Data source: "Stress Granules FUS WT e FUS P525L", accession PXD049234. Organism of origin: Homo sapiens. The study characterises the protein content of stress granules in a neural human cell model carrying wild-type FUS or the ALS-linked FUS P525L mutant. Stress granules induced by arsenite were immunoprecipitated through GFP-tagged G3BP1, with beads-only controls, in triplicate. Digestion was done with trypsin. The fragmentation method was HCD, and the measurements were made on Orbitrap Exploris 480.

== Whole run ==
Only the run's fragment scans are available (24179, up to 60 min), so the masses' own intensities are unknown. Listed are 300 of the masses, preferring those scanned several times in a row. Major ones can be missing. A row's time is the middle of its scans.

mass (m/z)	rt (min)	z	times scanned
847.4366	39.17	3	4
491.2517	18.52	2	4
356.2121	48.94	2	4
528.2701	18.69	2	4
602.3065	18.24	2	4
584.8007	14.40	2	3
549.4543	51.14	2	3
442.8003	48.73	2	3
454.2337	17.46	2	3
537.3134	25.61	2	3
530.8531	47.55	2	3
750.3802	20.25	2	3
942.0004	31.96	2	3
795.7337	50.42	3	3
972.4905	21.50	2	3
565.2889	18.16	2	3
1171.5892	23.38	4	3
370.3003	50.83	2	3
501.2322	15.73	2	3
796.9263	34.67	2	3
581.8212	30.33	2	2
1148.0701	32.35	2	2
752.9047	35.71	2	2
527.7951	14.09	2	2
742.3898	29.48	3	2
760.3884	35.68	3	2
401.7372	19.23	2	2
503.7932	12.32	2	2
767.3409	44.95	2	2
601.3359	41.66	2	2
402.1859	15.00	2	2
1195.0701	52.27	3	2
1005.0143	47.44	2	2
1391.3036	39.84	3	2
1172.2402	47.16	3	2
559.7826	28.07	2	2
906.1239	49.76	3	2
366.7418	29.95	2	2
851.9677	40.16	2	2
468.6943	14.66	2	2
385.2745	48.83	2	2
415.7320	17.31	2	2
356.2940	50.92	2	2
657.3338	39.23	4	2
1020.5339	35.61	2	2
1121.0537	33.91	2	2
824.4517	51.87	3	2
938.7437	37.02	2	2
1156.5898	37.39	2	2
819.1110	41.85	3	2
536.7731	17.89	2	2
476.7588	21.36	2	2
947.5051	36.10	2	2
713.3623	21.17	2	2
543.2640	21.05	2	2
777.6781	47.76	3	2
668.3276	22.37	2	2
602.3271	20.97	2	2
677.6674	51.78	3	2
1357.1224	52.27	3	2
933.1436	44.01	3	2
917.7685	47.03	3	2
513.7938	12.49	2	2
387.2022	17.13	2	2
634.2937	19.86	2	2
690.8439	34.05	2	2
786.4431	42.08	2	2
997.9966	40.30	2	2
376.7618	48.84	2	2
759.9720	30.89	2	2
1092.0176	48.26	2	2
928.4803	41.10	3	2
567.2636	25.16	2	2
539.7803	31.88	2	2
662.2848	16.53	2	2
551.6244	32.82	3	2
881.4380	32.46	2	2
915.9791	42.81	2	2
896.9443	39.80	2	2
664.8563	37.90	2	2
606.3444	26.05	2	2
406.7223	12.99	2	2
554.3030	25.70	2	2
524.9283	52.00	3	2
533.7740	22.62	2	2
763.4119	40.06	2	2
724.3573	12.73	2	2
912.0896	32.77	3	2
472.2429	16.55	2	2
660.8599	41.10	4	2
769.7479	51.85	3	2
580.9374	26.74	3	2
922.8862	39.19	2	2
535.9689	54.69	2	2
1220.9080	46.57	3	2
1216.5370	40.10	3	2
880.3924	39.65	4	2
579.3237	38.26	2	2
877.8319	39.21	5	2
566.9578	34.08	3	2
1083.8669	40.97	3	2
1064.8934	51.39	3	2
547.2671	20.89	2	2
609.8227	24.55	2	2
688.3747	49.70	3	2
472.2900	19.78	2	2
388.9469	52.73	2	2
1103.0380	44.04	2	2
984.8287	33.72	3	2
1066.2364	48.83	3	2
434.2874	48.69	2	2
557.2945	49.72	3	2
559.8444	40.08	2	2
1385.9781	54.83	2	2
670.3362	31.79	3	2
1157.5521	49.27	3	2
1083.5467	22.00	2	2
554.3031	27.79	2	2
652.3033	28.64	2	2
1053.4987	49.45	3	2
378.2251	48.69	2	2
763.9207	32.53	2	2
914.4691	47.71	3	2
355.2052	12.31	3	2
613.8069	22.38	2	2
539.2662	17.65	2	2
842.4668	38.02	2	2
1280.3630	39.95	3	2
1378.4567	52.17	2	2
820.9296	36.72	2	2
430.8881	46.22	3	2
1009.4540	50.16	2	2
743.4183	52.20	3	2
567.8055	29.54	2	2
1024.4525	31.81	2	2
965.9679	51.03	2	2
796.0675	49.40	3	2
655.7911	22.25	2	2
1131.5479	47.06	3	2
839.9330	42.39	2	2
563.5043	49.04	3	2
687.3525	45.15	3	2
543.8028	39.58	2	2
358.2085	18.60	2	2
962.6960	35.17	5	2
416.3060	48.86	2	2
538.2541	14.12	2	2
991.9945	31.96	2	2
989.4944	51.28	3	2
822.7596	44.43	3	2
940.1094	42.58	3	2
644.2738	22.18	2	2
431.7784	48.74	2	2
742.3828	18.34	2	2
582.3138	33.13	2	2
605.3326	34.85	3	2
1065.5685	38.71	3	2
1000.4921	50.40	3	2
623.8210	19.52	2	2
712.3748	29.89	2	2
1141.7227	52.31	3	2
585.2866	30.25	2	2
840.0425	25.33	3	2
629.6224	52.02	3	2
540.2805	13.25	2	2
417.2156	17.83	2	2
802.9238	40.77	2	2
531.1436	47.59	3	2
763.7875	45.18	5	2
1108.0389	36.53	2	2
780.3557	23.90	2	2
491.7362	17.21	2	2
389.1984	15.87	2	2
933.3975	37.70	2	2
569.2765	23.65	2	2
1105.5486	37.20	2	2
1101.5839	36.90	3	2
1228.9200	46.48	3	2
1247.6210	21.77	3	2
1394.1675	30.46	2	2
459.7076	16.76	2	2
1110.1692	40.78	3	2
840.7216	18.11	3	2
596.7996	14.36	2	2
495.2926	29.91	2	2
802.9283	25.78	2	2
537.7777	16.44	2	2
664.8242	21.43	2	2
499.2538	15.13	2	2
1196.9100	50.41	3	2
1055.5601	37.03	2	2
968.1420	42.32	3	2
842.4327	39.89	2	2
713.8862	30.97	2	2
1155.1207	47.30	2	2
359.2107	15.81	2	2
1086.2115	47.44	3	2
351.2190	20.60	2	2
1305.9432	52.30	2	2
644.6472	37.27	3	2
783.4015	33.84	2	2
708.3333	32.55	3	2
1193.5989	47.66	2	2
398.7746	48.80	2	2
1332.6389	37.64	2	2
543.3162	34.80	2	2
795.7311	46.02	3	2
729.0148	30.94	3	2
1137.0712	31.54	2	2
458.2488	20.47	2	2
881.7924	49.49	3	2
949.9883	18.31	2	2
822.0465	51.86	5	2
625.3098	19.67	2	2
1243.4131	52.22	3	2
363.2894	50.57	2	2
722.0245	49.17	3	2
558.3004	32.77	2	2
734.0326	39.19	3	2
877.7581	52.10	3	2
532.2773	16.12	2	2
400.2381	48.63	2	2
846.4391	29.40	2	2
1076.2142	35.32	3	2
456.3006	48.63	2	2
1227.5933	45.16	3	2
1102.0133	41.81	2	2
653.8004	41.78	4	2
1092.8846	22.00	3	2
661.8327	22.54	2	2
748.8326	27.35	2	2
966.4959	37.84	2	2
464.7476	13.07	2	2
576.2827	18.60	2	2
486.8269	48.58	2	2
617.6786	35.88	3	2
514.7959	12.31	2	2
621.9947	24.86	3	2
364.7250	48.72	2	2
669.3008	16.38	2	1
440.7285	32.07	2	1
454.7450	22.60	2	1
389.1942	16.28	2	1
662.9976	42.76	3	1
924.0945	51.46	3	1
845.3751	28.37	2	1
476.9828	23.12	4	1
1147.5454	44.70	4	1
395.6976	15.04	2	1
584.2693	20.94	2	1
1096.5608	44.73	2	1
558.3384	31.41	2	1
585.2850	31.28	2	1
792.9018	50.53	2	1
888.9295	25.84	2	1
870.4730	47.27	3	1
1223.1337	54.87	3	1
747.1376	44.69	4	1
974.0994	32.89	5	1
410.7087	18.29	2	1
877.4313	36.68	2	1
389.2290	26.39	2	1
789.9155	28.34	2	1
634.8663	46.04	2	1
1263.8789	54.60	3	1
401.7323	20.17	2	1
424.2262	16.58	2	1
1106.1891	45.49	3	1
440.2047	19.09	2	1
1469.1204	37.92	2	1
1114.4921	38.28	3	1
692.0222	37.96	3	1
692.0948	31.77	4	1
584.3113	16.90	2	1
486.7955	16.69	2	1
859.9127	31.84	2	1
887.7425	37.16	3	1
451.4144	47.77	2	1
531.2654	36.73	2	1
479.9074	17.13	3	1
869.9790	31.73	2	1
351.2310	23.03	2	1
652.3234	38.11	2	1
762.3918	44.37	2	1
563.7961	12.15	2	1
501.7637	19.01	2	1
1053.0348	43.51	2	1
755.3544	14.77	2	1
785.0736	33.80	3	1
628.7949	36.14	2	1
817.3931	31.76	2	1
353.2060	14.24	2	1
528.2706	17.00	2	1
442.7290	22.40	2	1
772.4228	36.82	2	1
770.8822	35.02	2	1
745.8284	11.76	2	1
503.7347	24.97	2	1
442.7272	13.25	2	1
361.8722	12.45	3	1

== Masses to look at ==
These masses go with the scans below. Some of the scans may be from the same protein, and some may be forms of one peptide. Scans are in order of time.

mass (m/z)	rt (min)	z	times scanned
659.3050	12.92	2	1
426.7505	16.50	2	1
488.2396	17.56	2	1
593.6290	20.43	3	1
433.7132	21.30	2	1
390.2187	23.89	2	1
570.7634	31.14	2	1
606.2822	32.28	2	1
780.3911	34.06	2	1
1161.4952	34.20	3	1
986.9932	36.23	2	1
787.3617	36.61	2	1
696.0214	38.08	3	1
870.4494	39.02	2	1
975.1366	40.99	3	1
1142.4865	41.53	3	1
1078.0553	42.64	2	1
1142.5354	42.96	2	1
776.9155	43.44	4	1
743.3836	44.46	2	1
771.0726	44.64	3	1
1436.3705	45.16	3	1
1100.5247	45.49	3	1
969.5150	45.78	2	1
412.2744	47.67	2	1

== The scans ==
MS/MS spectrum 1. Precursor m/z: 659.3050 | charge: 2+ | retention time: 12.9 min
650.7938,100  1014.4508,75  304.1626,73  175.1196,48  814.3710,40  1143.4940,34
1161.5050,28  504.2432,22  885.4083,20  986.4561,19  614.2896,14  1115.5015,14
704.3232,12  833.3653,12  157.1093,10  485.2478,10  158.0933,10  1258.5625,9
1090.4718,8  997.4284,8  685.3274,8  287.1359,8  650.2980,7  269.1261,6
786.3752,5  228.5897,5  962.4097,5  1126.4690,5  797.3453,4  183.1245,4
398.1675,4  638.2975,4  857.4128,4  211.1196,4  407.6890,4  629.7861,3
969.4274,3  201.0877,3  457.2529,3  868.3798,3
Putative IDs:
  RAQEEAEAEER - almost certain
Protein: Neurosecretory protein VGF (VGF, O15240)
Assigned peaks:
157.1093	y1-H2O
158.0933	y1-NH3
175.1196	y1
201.0877	internal-EA
211.1196	b2-NH3
287.1359	y2-NH3
304.1626	y2
407.6890	b7++
457.2529	a4
485.2478	b4
504.2432	y4
614.2896	b5
650.2980	parent-H2O++
650.7938	parent-NH3++
685.3274	b6
704.3232	y6
786.3752	a7
797.3453	b7-NH3
814.3710	b7
833.3653	y7
857.4128	a8
868.3798	b8-NH3
885.4083	b8
962.4097	y8
986.4561	a9
997.4284	b9-NH3
1014.4508	b9
1090.4718	y9
1115.5015	a10
1126.4690	b10-NH3
1143.4940	b10
1161.5050	y10

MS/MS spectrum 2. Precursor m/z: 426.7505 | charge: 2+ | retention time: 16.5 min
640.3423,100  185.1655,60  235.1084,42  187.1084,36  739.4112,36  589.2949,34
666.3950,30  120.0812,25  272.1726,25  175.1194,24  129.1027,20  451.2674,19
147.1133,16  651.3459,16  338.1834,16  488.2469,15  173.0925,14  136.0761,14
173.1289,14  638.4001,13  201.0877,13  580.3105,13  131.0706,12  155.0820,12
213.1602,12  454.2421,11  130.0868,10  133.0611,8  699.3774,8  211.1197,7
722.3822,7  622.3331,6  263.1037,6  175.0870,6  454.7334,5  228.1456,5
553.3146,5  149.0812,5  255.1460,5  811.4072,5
Putative IDs:
  LVARPEPA - about even
Protein: Fascin (FSCN1, Q16658), if the peptide is right
Assigned peaks:
185.1655	a2
187.1084	y2
213.1602	b2
454.2421	internal-ARPE
622.3331	y6-H2O
638.4001	a6
640.3423	y6
666.3950	b6
722.3822	y7-NH3
739.4112	y7

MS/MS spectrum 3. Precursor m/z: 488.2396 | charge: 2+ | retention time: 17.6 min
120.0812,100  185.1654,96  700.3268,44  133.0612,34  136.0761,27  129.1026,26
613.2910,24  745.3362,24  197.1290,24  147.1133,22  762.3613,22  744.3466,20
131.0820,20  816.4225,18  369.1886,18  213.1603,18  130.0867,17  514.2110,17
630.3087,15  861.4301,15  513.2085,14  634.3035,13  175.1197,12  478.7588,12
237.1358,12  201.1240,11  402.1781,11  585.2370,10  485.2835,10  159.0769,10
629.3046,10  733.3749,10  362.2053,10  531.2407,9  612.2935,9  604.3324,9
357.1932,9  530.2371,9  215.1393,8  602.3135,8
Putative IDs:
  FDHNAIMK - almost certain
Protein: m7GpppN-mRNA hydrolase (DCP2, Q8IU60)
Assigned peaks:
120.0812	immonium F
129.1026	y1-H2O
130.0867	y1-NH3
147.1133	y1
357.1932	y6++
514.2110	b4
585.2370	b5

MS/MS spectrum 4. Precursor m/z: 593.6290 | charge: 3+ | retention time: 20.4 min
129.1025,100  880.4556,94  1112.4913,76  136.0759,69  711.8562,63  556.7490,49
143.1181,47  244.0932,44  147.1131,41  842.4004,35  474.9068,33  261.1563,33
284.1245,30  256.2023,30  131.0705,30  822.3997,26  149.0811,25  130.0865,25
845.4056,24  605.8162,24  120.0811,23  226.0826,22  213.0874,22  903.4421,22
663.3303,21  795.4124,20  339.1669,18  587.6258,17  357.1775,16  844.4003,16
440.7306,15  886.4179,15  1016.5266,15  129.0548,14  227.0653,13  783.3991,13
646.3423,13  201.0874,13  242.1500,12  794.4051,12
Putative IDs:
  QDLPDAMKPHEIQEK - almost certain
Protein: ADP-ribosylation factor 6 (ARF6, P62330)
Assigned peaks:
129.1025	y1-H2O
130.0865	y1-NH3
147.1131	y1
226.0826	b2-H2O
227.0653	b2-NH3
244.0932	b2
284.1245	internal-PDA
339.1669	b3-H2O
357.1775	b3
440.7306	y7++
474.9068	y12+++
587.6258	parent-H2O+++
605.8162	y10++
646.3423	y5
663.3303	y11++
711.8562	y12++
783.3991	y6
880.4556	y7

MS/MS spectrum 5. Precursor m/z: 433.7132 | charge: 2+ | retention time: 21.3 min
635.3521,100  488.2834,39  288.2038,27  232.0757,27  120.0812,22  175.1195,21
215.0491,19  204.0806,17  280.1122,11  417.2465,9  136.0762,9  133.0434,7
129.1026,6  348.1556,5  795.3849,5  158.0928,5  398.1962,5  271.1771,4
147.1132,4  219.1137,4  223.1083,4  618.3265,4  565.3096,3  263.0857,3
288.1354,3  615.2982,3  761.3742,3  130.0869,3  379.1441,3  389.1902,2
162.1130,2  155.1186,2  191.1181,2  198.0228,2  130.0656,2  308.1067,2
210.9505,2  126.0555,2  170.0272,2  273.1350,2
Putative IDs:
  AC(cam)FAELR - almost certain
Protein: 2'-5'-oligoadenylate synthase 3 (OAS3, Q9Y6K5)
Assigned peaks:
120.0812	immonium F
133.0434	immonium C(cam)
158.0928	y1-NH3
175.1195	y1
191.1181	internal-FA-CO
204.0806	a2
219.1137	internal-FA
232.0757	b2
271.1771	y2-NH3
280.1122	internal-C(cam)F-CO
288.2038	y2
308.1067	internal-C(cam)F
348.1556	internal-FAE
379.1441	b3
389.1902	y6-H2O++
398.1962	y6++
417.2465	y3
488.2834	y4
618.3265	y5-NH3
635.3521	y5
795.3849	y6

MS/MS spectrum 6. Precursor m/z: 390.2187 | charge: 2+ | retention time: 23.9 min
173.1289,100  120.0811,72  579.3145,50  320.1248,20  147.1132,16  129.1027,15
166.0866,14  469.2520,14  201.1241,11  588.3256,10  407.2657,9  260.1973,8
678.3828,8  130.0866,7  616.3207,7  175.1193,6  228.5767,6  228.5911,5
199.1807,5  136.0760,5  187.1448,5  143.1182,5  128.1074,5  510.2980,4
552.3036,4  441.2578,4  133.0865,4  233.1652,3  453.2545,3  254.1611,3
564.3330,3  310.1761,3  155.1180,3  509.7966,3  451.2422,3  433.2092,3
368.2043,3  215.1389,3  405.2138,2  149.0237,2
Putative IDs:
  TVGDFLK - almost certain
Protein: 2'-5'-oligoadenylate synthase 3 (OAS3, Q9Y6K5)
Assigned peaks:
120.0811	immonium F
129.1027	y1-H2O
130.0866	y1-NH3
147.1132	y1
173.1289	a2
201.1241	b2
260.1973	y2
320.1248	internal-GDF
407.2657	y3
433.2092	internal-GDFL
579.3145	y5
678.3828	y6

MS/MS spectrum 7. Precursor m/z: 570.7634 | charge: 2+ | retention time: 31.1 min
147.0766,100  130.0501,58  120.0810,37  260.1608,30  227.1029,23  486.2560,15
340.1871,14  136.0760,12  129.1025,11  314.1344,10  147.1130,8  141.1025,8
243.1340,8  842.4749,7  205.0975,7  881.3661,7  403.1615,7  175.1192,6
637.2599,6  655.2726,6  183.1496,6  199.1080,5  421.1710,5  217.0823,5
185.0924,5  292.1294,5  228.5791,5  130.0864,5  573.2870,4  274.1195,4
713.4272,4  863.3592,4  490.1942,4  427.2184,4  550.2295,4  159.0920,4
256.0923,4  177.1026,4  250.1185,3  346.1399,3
Putative IDs:
  FGSEFSPELQ - almost certain
Protein: Hemoglobin fetal subunit beta (P02081, Bos taurus) (or a close relative), a common contaminant
Assigned peaks:
120.0810	immonium F
130.0501	y1-NH3
147.0766	y1
177.1026	a2
185.0924	internal-SP
199.1080	internal-PE-CO
205.0975	b2
217.0823	internal-SE
227.1029	internal-PE
243.1340	y2-NH3
260.1608	y2
274.1195	b3-H2O
292.1294	b3
314.1344	internal-SPE
340.1871	internal-PEL
403.1615	b4-H2O
421.1710	b4
427.2184	internal-SPEL
486.2560	y4
550.2295	b5-H2O
573.2870	y5
637.2599	b6-H2O
655.2726	b6
863.3592	b8-H2O
881.3661	b8

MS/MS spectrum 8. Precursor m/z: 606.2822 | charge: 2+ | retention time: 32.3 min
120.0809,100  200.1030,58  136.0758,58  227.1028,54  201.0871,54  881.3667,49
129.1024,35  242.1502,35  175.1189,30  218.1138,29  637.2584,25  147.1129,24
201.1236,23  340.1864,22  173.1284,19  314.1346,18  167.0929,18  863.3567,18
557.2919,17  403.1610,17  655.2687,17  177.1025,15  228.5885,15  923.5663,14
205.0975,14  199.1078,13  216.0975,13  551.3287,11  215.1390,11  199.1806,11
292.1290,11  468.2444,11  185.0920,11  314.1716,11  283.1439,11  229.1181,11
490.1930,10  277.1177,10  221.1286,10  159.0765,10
Compared with scan 7, this peptide measures about 71.04 Da heavier. The peaks in common include scan 7's b2, b3, b6 and b8. Moved by the same mass: that scan's y1 to 218.1138 (y2 here), y4 to 557.2919 (y5 here).
Putative IDs:
  FGSEFSPELQA - almost certain
Protein: Hemoglobin fetal subunit beta (P02081, Bos taurus) (or a close relative), a common contaminant
Assigned peaks:
120.0809	immonium F
177.1025	a2
200.1030	y2-H2O
201.0871	y2-NH3
205.0975	b2
218.1138	y2
292.1290	b3
314.1346	internal-SPE
314.1716	y3-NH3
340.1864	internal-PEL
403.1610	b4-H2O
468.2444	internal-PELQ
557.2919	y5
637.2584	b6-H2O
655.2687	b6
863.3567	b8-H2O
881.3667	b8

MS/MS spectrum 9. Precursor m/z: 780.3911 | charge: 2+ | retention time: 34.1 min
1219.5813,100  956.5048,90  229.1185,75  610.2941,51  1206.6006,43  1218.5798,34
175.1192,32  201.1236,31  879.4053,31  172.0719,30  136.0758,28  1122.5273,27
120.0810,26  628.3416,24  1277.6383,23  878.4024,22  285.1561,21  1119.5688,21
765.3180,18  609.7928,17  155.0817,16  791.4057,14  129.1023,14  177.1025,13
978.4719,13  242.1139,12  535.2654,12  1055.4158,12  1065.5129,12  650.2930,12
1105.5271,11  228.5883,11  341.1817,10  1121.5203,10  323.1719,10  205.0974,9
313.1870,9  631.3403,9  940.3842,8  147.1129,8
Putative IDs:
  VEIPGSVLDDLC(cam)SR - almost certain
Protein: m7GpppN-mRNA hydrolase (DCP2, Q8IU60)
Assigned peaks:
175.1192	y1
201.1236	a2
229.1185	b2
242.1139	internal-PGS
341.1817	internal-PGSV
535.2654	y4
609.7928	y11++
650.2930	y5
765.3180	y6
878.4024	y7
1121.5203	y10
1218.5798	y11

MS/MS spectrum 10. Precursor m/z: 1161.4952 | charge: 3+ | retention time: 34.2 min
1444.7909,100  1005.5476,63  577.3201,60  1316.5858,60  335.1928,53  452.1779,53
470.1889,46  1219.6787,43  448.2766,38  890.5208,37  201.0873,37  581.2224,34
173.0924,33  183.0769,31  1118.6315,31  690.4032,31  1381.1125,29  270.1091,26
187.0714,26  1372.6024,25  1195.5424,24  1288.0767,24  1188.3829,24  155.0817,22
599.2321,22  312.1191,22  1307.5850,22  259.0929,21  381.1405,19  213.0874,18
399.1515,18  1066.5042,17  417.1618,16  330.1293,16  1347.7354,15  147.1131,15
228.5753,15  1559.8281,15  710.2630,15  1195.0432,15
Putative IDs: none found

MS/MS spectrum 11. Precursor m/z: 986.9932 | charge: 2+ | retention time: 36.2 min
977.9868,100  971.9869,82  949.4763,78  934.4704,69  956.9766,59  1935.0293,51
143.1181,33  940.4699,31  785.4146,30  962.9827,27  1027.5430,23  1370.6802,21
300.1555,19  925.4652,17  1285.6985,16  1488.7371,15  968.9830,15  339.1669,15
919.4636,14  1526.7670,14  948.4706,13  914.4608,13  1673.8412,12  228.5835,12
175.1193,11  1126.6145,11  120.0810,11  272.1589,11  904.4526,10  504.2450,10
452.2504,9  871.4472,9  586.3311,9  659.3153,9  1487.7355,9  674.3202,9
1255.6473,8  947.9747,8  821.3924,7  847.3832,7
Putative IDs:
  (cam)-IEFGVDEVIEPSDTLPR - about even
  IE(cam)FGVDEVIEPSDTLPR - less likely
Localization is not certain.
Protein: Ubiquitin carboxyl-terminal hydrolase 10 (USP10, Q14694), if the peptide is right
Assigned peaks for the leading candidate:
120.0810	immonium F
143.1181	a1
175.1193	y1
272.1589	a2
300.1555	b2
504.2450	b4
785.4146	y7
847.3832	b7
914.4608	y8
977.9868	parent-H2O++
1027.5430	y9
1126.6145	y10
1255.6473	y11
1370.6802	y12
1526.7670	y14
1673.8412	y15

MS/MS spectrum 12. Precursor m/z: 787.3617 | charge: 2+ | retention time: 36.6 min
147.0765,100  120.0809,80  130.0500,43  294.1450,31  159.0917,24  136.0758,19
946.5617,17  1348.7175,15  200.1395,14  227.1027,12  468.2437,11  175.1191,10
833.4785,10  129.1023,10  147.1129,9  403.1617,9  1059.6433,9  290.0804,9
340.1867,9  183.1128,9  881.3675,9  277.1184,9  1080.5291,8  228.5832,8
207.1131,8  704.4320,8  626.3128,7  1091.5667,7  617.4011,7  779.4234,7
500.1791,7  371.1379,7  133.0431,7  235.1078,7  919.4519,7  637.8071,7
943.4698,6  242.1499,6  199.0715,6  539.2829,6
Against scan 7, this peptide measures about 433.20 Da heavier. Shared peaks include scan 7's b8 and y1. Moved by the same mass: that scan's y4 to 919.4519 (y8 here).
Putative IDs:
  FGSEFSPELQASFQ - highly likely
Protein: Hemoglobin fetal subunit beta (P02081, Bos taurus) (or a close relative), a common contaminant
Assigned peaks:
120.0809	immonium F
130.0500	y1-NH3
147.0765	y1
207.1131	internal-FS-CO
227.1027	internal-PE
235.1078	internal-FS
242.1499	internal-LQ
277.1184	y2-NH3
294.1450	y2
340.1867	internal-PEL
403.1617	b4-H2O
468.2437	internal-PELQ
539.2829	internal-PELQA
626.3128	internal-PELQAS
881.3675	b8
919.4519	y8

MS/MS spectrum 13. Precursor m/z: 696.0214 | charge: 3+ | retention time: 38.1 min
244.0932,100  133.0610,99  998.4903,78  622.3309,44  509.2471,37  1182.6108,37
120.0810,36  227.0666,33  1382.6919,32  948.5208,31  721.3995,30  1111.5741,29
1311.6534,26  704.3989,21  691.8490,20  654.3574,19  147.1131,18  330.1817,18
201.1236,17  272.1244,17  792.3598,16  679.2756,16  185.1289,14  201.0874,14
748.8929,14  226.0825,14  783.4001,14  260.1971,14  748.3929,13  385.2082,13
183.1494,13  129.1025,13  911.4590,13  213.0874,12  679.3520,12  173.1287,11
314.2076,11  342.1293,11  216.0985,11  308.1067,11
Putative IDs:
  DQFSLLAEAISQEHQELK - almost certain
Protein: Centrosomal protein of 95 kDa (CEP95, Q96GE4)
Assigned peaks:
120.0810	immonium F
129.1025	y1-H2O
147.1131	y1
173.1287	internal-SL-CO
185.1289	internal-LA
201.0874	internal-AE
201.1236	internal-SL
216.0985	a2
226.0825	b2-H2O
227.0666	b2-NH3
244.0932	b2
260.1971	y2
272.1244	internal-AEA
314.2076	internal-SLL
385.2082	internal-LAEA
654.3574	y5
691.8490	y12++
748.3929	y13++
748.8929	y13++ iso1
783.4001	y6
911.4590	y7
998.4903	y8
1111.5741	y9
1182.6108	y10
1311.6534	y11
1382.6919	y12
Likely also present: C(cam)FIEEIPDETMVIGNYR/3 at m/z 695.99, with b2 308.1067, y4 509.2471, y5 622.3309, b5 679.2756, y6 721.3995, b6 792.3598

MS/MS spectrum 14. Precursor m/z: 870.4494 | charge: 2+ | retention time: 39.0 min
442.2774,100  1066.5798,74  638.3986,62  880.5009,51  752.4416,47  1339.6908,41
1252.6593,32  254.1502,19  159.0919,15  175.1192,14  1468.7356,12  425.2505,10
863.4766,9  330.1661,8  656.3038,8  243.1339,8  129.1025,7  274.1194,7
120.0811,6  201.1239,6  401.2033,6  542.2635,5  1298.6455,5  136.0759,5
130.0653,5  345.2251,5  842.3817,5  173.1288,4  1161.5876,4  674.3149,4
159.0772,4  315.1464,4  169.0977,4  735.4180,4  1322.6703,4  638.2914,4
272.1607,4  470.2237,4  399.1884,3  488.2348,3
Putative IDs:
  ASLESWWQNPVPGLR - almost certain
Protein: 2'-5'-oligoadenylate synthase 3 (OAS3, Q9Y6K5)
Assigned peaks:
159.0772	b2
159.0919	immonium W
173.1288	internal-SL-CO
175.1192	y1
201.1239	internal-SL
243.1339	internal-LE
254.1502	b3-H2O
272.1607	b3
274.1194	internal-SW
315.1464	internal-WQ
330.1661	internal-SLE
345.2251	y3
401.2033	b4
425.2505	y4-NH3
442.2774	y4
470.2237	b5-H2O
488.2348	b5
638.3986	y6
656.3038	b6-H2O
674.3149	b6
735.4180	y7-NH3
752.4416	y7
842.3817	b7-H2O
863.4766	y8-NH3
880.5009	y8
1066.5798	y9
1252.6593	y10
1322.6703	y11-NH3
1339.6908	y11
1468.7356	y12

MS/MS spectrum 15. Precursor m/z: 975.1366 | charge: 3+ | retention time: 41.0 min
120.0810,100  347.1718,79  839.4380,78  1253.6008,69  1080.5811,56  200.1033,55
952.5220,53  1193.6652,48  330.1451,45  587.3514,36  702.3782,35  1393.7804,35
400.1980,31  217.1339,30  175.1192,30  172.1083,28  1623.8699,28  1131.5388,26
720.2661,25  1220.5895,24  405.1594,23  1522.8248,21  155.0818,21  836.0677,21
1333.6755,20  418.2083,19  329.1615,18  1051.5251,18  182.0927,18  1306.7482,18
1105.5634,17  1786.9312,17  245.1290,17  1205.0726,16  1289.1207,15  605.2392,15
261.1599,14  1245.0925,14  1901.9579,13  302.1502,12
Putative IDs:
  QAFAPFC(cam)AEDYTESLLQLHDAEIVR - almost certain
Protein: Protein regulator of cytokinesis 1 (PRC1, O43663)
Assigned peaks:
120.0810	immonium F
172.1083	a2
175.1192	y1
182.0927	b2-H2O
200.1033	b2
217.1339	internal-PF-CO
245.1290	internal-PF
329.1615	b3-H2O
330.1451	b3-NH3
347.1718	b3
400.1980	b4-H2O
405.1594	internal-PFC(cam)
418.2083	b4
587.3514	y5
605.2392	internal-PFC(cam)AE
702.3782	y6
720.2661	internal-PFC(cam)AED
839.4380	y7
952.5220	y8
1051.5251	y18++
1080.5811	y9
1131.5388	y19++
1193.6652	y10
1205.0726	y20++
1245.0925	y21-NH3++
1253.6008	y21++
1289.1207	y22++
1306.7482	y11
1393.7804	y12
1522.8248	y13
1623.8699	y14
1786.9312	y15
1901.9579	y16

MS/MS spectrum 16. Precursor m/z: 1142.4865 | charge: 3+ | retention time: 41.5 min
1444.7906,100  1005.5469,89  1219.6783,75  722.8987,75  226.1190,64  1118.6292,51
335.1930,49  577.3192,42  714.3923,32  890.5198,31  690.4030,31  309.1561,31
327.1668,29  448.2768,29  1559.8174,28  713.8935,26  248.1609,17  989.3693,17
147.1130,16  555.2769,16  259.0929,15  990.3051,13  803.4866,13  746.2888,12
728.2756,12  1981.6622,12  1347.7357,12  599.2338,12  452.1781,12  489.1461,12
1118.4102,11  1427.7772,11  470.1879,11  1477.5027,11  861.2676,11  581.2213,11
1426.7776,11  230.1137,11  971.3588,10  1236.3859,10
Putative IDs:
  EAEGTEEGGEEEDDEEMDPQTIDSLIELSTK - almost certain
Protein: Neurosecretory protein VGF (VGF, O15240)
Assigned peaks:
147.1130	y1
226.1190	internal-PQ
230.1137	internal-QT
248.1609	y2
259.0929	internal-EE
309.1561	internal-PQT-H2O
327.1668	internal-PQT
335.1930	y3
448.2768	y4
470.1879	b5-H2O
489.1461	internal-EEDD
555.2769	internal-PQTID
577.3192	y5
599.2338	b6-H2O
690.4030	y6
713.8935	y13-H2O++
714.3923	y13-NH3++
722.8987	y13++
728.2756	b7-H2O
746.2888	b7
803.4866	y7
890.5198	y8
971.3588	b10-H2O
989.3693	b10
1005.5469	y9
1118.4102	b11
1118.6292	y10
1219.6783	y11
1347.7357	y12
1426.7776	y13-H2O
1427.7772	y13-H2O iso1
1444.7906	y13
1477.5027	b14
1559.8174	y14
1981.6622	b18

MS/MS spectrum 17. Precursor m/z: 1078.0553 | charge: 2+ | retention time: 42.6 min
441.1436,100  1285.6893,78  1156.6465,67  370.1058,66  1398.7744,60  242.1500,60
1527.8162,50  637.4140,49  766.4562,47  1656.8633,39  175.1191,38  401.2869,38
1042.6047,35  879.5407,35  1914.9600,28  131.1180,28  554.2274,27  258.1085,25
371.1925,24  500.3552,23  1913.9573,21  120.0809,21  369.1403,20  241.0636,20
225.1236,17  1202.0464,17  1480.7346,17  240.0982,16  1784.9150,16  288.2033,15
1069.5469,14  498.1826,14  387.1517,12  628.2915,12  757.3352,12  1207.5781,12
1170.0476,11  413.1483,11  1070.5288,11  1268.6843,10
Putative IDs:
  LQEQEELENYIEHVLLR - almost certain
Protein: Neurosecretory protein VGF (VGF, O15240)
Assigned peaks:
175.1191	y1
225.1236	b2-NH3
240.0982	internal-QE-H2O
242.1500	b2
258.1085	internal-QE
288.2033	y2
369.1403	internal-EQE-H2O
371.1925	b3
387.1517	internal-EQE
401.2869	y3
500.3552	y4
628.2915	b5
637.4140	y5
757.3352	b6
766.4562	y6
879.5407	y7
1042.6047	y8
1069.5469	parent-NH3++
1156.6465	y9
1285.6893	y10
1398.7744	y11
1527.8162	y12
1656.8633	y13
1784.9150	y14
1913.9573	y15
1914.9600	y15 iso1

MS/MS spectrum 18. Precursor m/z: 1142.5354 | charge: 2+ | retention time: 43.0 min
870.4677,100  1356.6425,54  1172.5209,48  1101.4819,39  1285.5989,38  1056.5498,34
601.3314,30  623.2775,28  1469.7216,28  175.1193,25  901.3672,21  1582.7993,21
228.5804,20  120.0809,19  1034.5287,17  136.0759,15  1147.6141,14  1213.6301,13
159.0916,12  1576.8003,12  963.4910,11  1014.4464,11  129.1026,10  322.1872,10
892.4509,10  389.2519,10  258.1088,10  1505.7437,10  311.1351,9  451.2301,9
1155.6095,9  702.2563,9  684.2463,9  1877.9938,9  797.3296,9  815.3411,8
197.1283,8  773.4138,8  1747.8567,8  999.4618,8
Putative IDs:
  EAQEDELLALASIYDGDEFR - almost certain
Protein: E3 ubiquitin-protein ligase RNF14 (RNF14, Q9UBS8)
Assigned peaks:
120.0809	immonium F
136.0759	immonium Y
175.1193	y1
258.1088	internal-QE
311.1351	b3-H2O
322.1872	y2
451.2301	y3
623.2775	y5
684.2463	b6-H2O
702.2563	b6
797.3296	b7-H2O
815.3411	b7
901.3672	y7
999.4618	b9
1014.4464	y8
1101.4819	y9
1172.5209	y10
1285.5989	y11
1356.6425	y12
1469.7216	y13
1582.7993	y14

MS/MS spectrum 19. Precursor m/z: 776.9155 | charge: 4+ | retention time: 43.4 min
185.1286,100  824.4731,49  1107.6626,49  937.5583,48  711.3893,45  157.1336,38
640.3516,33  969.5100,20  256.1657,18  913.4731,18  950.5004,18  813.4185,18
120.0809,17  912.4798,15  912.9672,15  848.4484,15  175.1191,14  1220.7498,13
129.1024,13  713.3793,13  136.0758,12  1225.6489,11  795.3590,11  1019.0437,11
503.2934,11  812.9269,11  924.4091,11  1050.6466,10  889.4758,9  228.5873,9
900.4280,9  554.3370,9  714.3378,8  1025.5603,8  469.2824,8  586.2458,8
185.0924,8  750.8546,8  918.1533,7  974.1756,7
Putative IDs:
  IAAPSGSAADKVVIEAC(cam)DELGIILAHTNLR - almost certain
Protein: Bifunctional purine biosynthesis protein ATIC (ATIC, P31939)
Assigned peaks:
157.1336	a2
175.1191	y1
185.0924	internal-PS
185.1286	b2
256.1657	b3
469.2824	y8++
503.2934	y4
554.3370	y10++
640.3516	y5
711.3893	y6
812.9269	y14++
824.4731	y7
848.4484	y15++
912.9672	y16++
913.4731	y16++ iso1
918.1533	y26+++
937.5583	y8
950.5004	y27+++
974.1756	y28+++
1019.0437	y18++
1050.6466	y9
1107.6626	y10
1220.7498	y11
1225.6489	y22++

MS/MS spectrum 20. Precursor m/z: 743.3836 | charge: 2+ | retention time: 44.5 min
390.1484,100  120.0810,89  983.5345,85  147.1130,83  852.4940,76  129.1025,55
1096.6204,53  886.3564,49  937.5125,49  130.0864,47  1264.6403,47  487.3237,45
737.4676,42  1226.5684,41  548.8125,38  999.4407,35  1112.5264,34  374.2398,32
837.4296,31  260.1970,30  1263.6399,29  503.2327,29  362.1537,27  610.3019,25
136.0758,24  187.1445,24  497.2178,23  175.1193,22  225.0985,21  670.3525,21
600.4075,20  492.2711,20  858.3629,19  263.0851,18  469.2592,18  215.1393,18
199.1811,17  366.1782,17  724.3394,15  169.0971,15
Putative IDs:
  C(pyrocam)FVLMDHILNLK - more likely than not
Protein: Inhibitor of nuclear factor kappa-B kinase subunit alpha (CHUK, O15111), if the peptide is right
Assigned peaks:
120.0810	immonium F
129.1025	y1-H2O
130.0864	y1-NH3
147.1130	y1
260.1970	y2
263.0851	a2
362.1537	a3
366.1782	internal-DHI
374.2398	y3
390.1484	b3
487.3237	y4
492.2711	y8++
497.2178	internal-LMDH
503.2327	b4
548.8125	y9++
600.4075	y5
737.4676	y6
852.4940	y7
858.3629	a7
886.3564	b7
983.5345	y8
999.4407	b8
1096.6204	y9
1112.5264	b9
1226.5684	b10

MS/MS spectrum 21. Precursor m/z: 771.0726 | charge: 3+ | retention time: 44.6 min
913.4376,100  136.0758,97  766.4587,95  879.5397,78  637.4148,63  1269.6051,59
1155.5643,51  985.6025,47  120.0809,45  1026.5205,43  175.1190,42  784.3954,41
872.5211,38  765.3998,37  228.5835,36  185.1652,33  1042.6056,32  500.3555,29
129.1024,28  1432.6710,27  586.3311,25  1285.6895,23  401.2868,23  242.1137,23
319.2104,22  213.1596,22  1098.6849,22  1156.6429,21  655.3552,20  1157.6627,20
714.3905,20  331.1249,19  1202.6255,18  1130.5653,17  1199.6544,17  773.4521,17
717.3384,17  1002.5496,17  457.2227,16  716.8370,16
Relative to scan 17, this peptide measures about 156.10 Da heavier. Recurring here: that scan's y3, y4, y5, y6, y7, y8, y9 and y10. Shifted by that mass: scan 17's b5 to 784.3954 (b6 here), b6 to 913.4376 (b7 here).
Putative IDs:
  RLQEQEELENYIEHVLLR - almost certain
Protein: Neurosecretory protein VGF (VGF, O15240)
Assigned peaks:
136.0758	immonium Y
175.1190	y1
185.1652	internal-VL-CO
213.1596	internal-VL
319.2104	y5++
401.2868	y3
457.2227	b7++
500.3555	y4
637.4148	y5
655.3552	b5
716.8370	b11++
717.3384	b11++ iso1
765.3998	parent-NH3+++
766.4587	y6
784.3954	b6
879.5397	y7
913.4376	b7
1026.5205	b8
1042.6056	y8
1155.5643	b9
1156.6429	y9
1269.6051	b10
1285.6895	y10
1432.6710	b11
Likely also present: SDQLLIVVSILEGR/2 at m/z 771.45, with b3 331.1249, y7 773.4521, y8 872.5211, y9 985.6025, y10 1098.6849

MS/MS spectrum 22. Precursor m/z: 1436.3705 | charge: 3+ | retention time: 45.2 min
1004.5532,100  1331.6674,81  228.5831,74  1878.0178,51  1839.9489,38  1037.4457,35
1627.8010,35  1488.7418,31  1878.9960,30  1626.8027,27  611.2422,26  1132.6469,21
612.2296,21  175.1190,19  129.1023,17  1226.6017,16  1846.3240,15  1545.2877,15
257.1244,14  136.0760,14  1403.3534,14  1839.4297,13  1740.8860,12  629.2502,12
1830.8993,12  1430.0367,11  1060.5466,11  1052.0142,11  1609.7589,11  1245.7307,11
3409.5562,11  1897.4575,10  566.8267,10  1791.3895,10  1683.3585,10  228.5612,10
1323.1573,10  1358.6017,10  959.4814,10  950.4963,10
Putative IDs:
  QQEQDPTN(deam)LYISNLPLSMDEQELENMLKPFGQVISTR - about even
  QQEQDPTNLYISNLPLSMDEQELENMLKPFGQVISTR with an M+1 precursor - less likely
Deamidation and a 13C precursor both add about 1 Da.
Protein: RNA-binding motif, single-stranded-interacting protein 1 (RBMS1, P29558)
Assigned peaks for the leading candidate:
136.0760	immonium Y
175.1190	y1
257.1244	b2
566.8267	y10++
611.2422	b5-H2O
612.2296	b5-NH3
629.2502	b5
1004.5532	y9
1037.4457	b9-H2O
1132.6469	y10
1226.6017	y21++
1245.7307	y11
1323.1573	y23-NH3++
1331.6674	y23++
1488.7418	y26++
1545.2877	y27++
1626.8027	y28++
1683.3585	y29++
1740.8860	y30++
1791.3895	y31++

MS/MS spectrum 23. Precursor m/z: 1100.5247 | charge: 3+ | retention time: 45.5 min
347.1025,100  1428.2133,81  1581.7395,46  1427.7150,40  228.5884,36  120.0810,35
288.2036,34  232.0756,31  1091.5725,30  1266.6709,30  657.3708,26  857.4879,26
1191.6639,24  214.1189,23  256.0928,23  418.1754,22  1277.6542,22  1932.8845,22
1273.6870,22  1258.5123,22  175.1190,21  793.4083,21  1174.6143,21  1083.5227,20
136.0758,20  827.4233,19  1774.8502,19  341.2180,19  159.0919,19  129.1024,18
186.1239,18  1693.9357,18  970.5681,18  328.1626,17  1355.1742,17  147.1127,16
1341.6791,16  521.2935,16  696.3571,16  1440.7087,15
Putative IDs:
  AC(cam)DVPEELNILIHDVPLLAMEYC(cam)SGGDLR - highly likely
Protein: Inhibitor of nuclear factor kappa-B kinase subunit alpha (CHUK, O15111)
Assigned peaks:
136.0758	immonium Y
175.1190	y1
232.0756	b2
288.2036	y2
341.2180	internal-LNI
347.1025	b3
696.3571	internal-PEELNI
1258.5123	y11
1427.7150	y25++
1428.2133	y25++ iso1
1581.7395	y14
1932.8845	y17

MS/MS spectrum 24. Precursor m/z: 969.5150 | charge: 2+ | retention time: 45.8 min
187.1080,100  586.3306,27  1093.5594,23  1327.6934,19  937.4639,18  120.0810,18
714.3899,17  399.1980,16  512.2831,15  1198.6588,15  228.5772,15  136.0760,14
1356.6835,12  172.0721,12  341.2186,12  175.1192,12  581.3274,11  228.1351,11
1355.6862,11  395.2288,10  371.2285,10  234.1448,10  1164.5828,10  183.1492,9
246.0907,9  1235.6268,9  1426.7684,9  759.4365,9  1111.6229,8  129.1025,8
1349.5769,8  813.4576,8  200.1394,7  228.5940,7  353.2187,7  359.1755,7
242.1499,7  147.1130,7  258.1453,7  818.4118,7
Putative IDs:
  NLLEIFDGLLEYLTER - highly likely
Protein: Centrosomal protein of 95 kDa (CEP95, Q96GE4)
Assigned peaks:
120.0810	immonium F
136.0760	immonium Y
175.1192	y1
200.1394	a2
228.1351	b2
341.2186	b3
1111.6229	b10-NH3
1355.6862	y11
1356.6835	y11 iso1

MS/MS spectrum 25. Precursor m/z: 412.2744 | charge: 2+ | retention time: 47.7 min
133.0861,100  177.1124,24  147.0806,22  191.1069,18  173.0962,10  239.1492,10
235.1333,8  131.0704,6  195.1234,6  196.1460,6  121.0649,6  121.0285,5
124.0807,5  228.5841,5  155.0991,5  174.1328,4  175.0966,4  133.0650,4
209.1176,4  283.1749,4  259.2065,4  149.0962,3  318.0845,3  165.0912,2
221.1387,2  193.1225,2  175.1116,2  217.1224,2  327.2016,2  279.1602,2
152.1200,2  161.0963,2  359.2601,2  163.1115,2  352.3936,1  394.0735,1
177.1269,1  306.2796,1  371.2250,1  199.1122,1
Putative IDs: no confident match

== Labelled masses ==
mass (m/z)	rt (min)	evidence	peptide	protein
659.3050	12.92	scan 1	RAQEEAEAEER	VGF
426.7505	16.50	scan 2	LVARPEPA (only a guess)	FSCN1, if the peptide is right
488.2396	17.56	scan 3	FDHNAIMK	DCP2
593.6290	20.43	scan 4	QDLPDAMKPHEIQEK	ARF6
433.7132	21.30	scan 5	AC(cam)FAELR	OAS3
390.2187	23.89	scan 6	TVGDFLK	OAS3
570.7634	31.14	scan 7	FGSEFSPELQ	Hemoglobin fetal subunit beta (P02081) of Bos taurus (or a close relative), a contaminant
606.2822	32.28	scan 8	FGSEFSPELQA	Hemoglobin fetal subunit beta (P02081) of Bos taurus (or a close relative), a contaminant
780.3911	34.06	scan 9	VEIPGSVLDDLC(cam)SR	DCP2
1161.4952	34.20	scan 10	unknown	-
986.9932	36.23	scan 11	(cam)-IEFGVDEVIEPSDTLPR (uncertain)	USP10, if the peptide is right
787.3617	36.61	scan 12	FGSEFSPELQASFQ	Hemoglobin fetal subunit beta (P02081) of Bos taurus (or a close relative), a contaminant
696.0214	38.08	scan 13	DQFSLLAEAISQEHQELK	CEP95
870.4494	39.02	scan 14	ASLESWWQNPVPGLR	OAS3
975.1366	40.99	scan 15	QAFAPFC(cam)AEDYTESLLQLHDAEIVR	PRC1
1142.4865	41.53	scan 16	EAEGTEEGGEEEDDEEMDPQTIDSLIELSTK	VGF
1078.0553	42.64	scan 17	LQEQEELENYIEHVLLR	VGF
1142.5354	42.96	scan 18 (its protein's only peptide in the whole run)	EAQEDELLALASIYDGDEFR	RNF14 (rests on one peptide)
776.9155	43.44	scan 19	IAAPSGSAADKVVIEAC(cam)DELGIILAHTNLR	ATIC
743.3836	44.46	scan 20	C(pyrocam)FVLMDHILNLK (uncertain)	CHUK, if the peptide is right
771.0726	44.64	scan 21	RLQEQEELENYIEHVLLR	VGF
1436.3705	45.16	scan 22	QQEQDPTN(deam)LYISNLPLSMDEQELENMLKPFGQVISTR (uncertain)	RBMS1
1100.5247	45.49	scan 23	AC(cam)DVPEELNILIHDVPLLAMEYC(cam)SGGDLR	CHUK
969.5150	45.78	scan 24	NLLEIFDGLLEYLTER	CEP95
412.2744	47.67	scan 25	unknown	-

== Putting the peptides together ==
- Scans 1, 16, 17 and 21: 4 peptides of Neurosecretory protein VGF (VGF, O15240). These scans cover residues 431-461 and 585-613 of its 615 residues.
- Scans 3 and 9: 2 peptides of m7GpppN-mRNA hydrolase (DCP2, Q8IU60). These scans cover residues 6-19 and 409-416 of its 420 residues.
- Scans 5, 6 and 14: 3 peptides of 2'-5'-oligoadenylate synthase 3 (OAS3, Q9Y6K5). These scans cover residues 103-117, 581-587 and 1022-1028 of its 1087 residues.
- Scans 7, 8 and 12: 3 peptides of Hemoglobin fetal subunit beta (P02081, Bos taurus), a common contaminant. These scans cover residues 117-130 of its 145 residues.
- Scans 13 and 24: 2 peptides of Centrosomal protein of 95 kDa (CEP95, Q96GE4). These scans cover residues 99-114 and 738-755 of its 821 residues.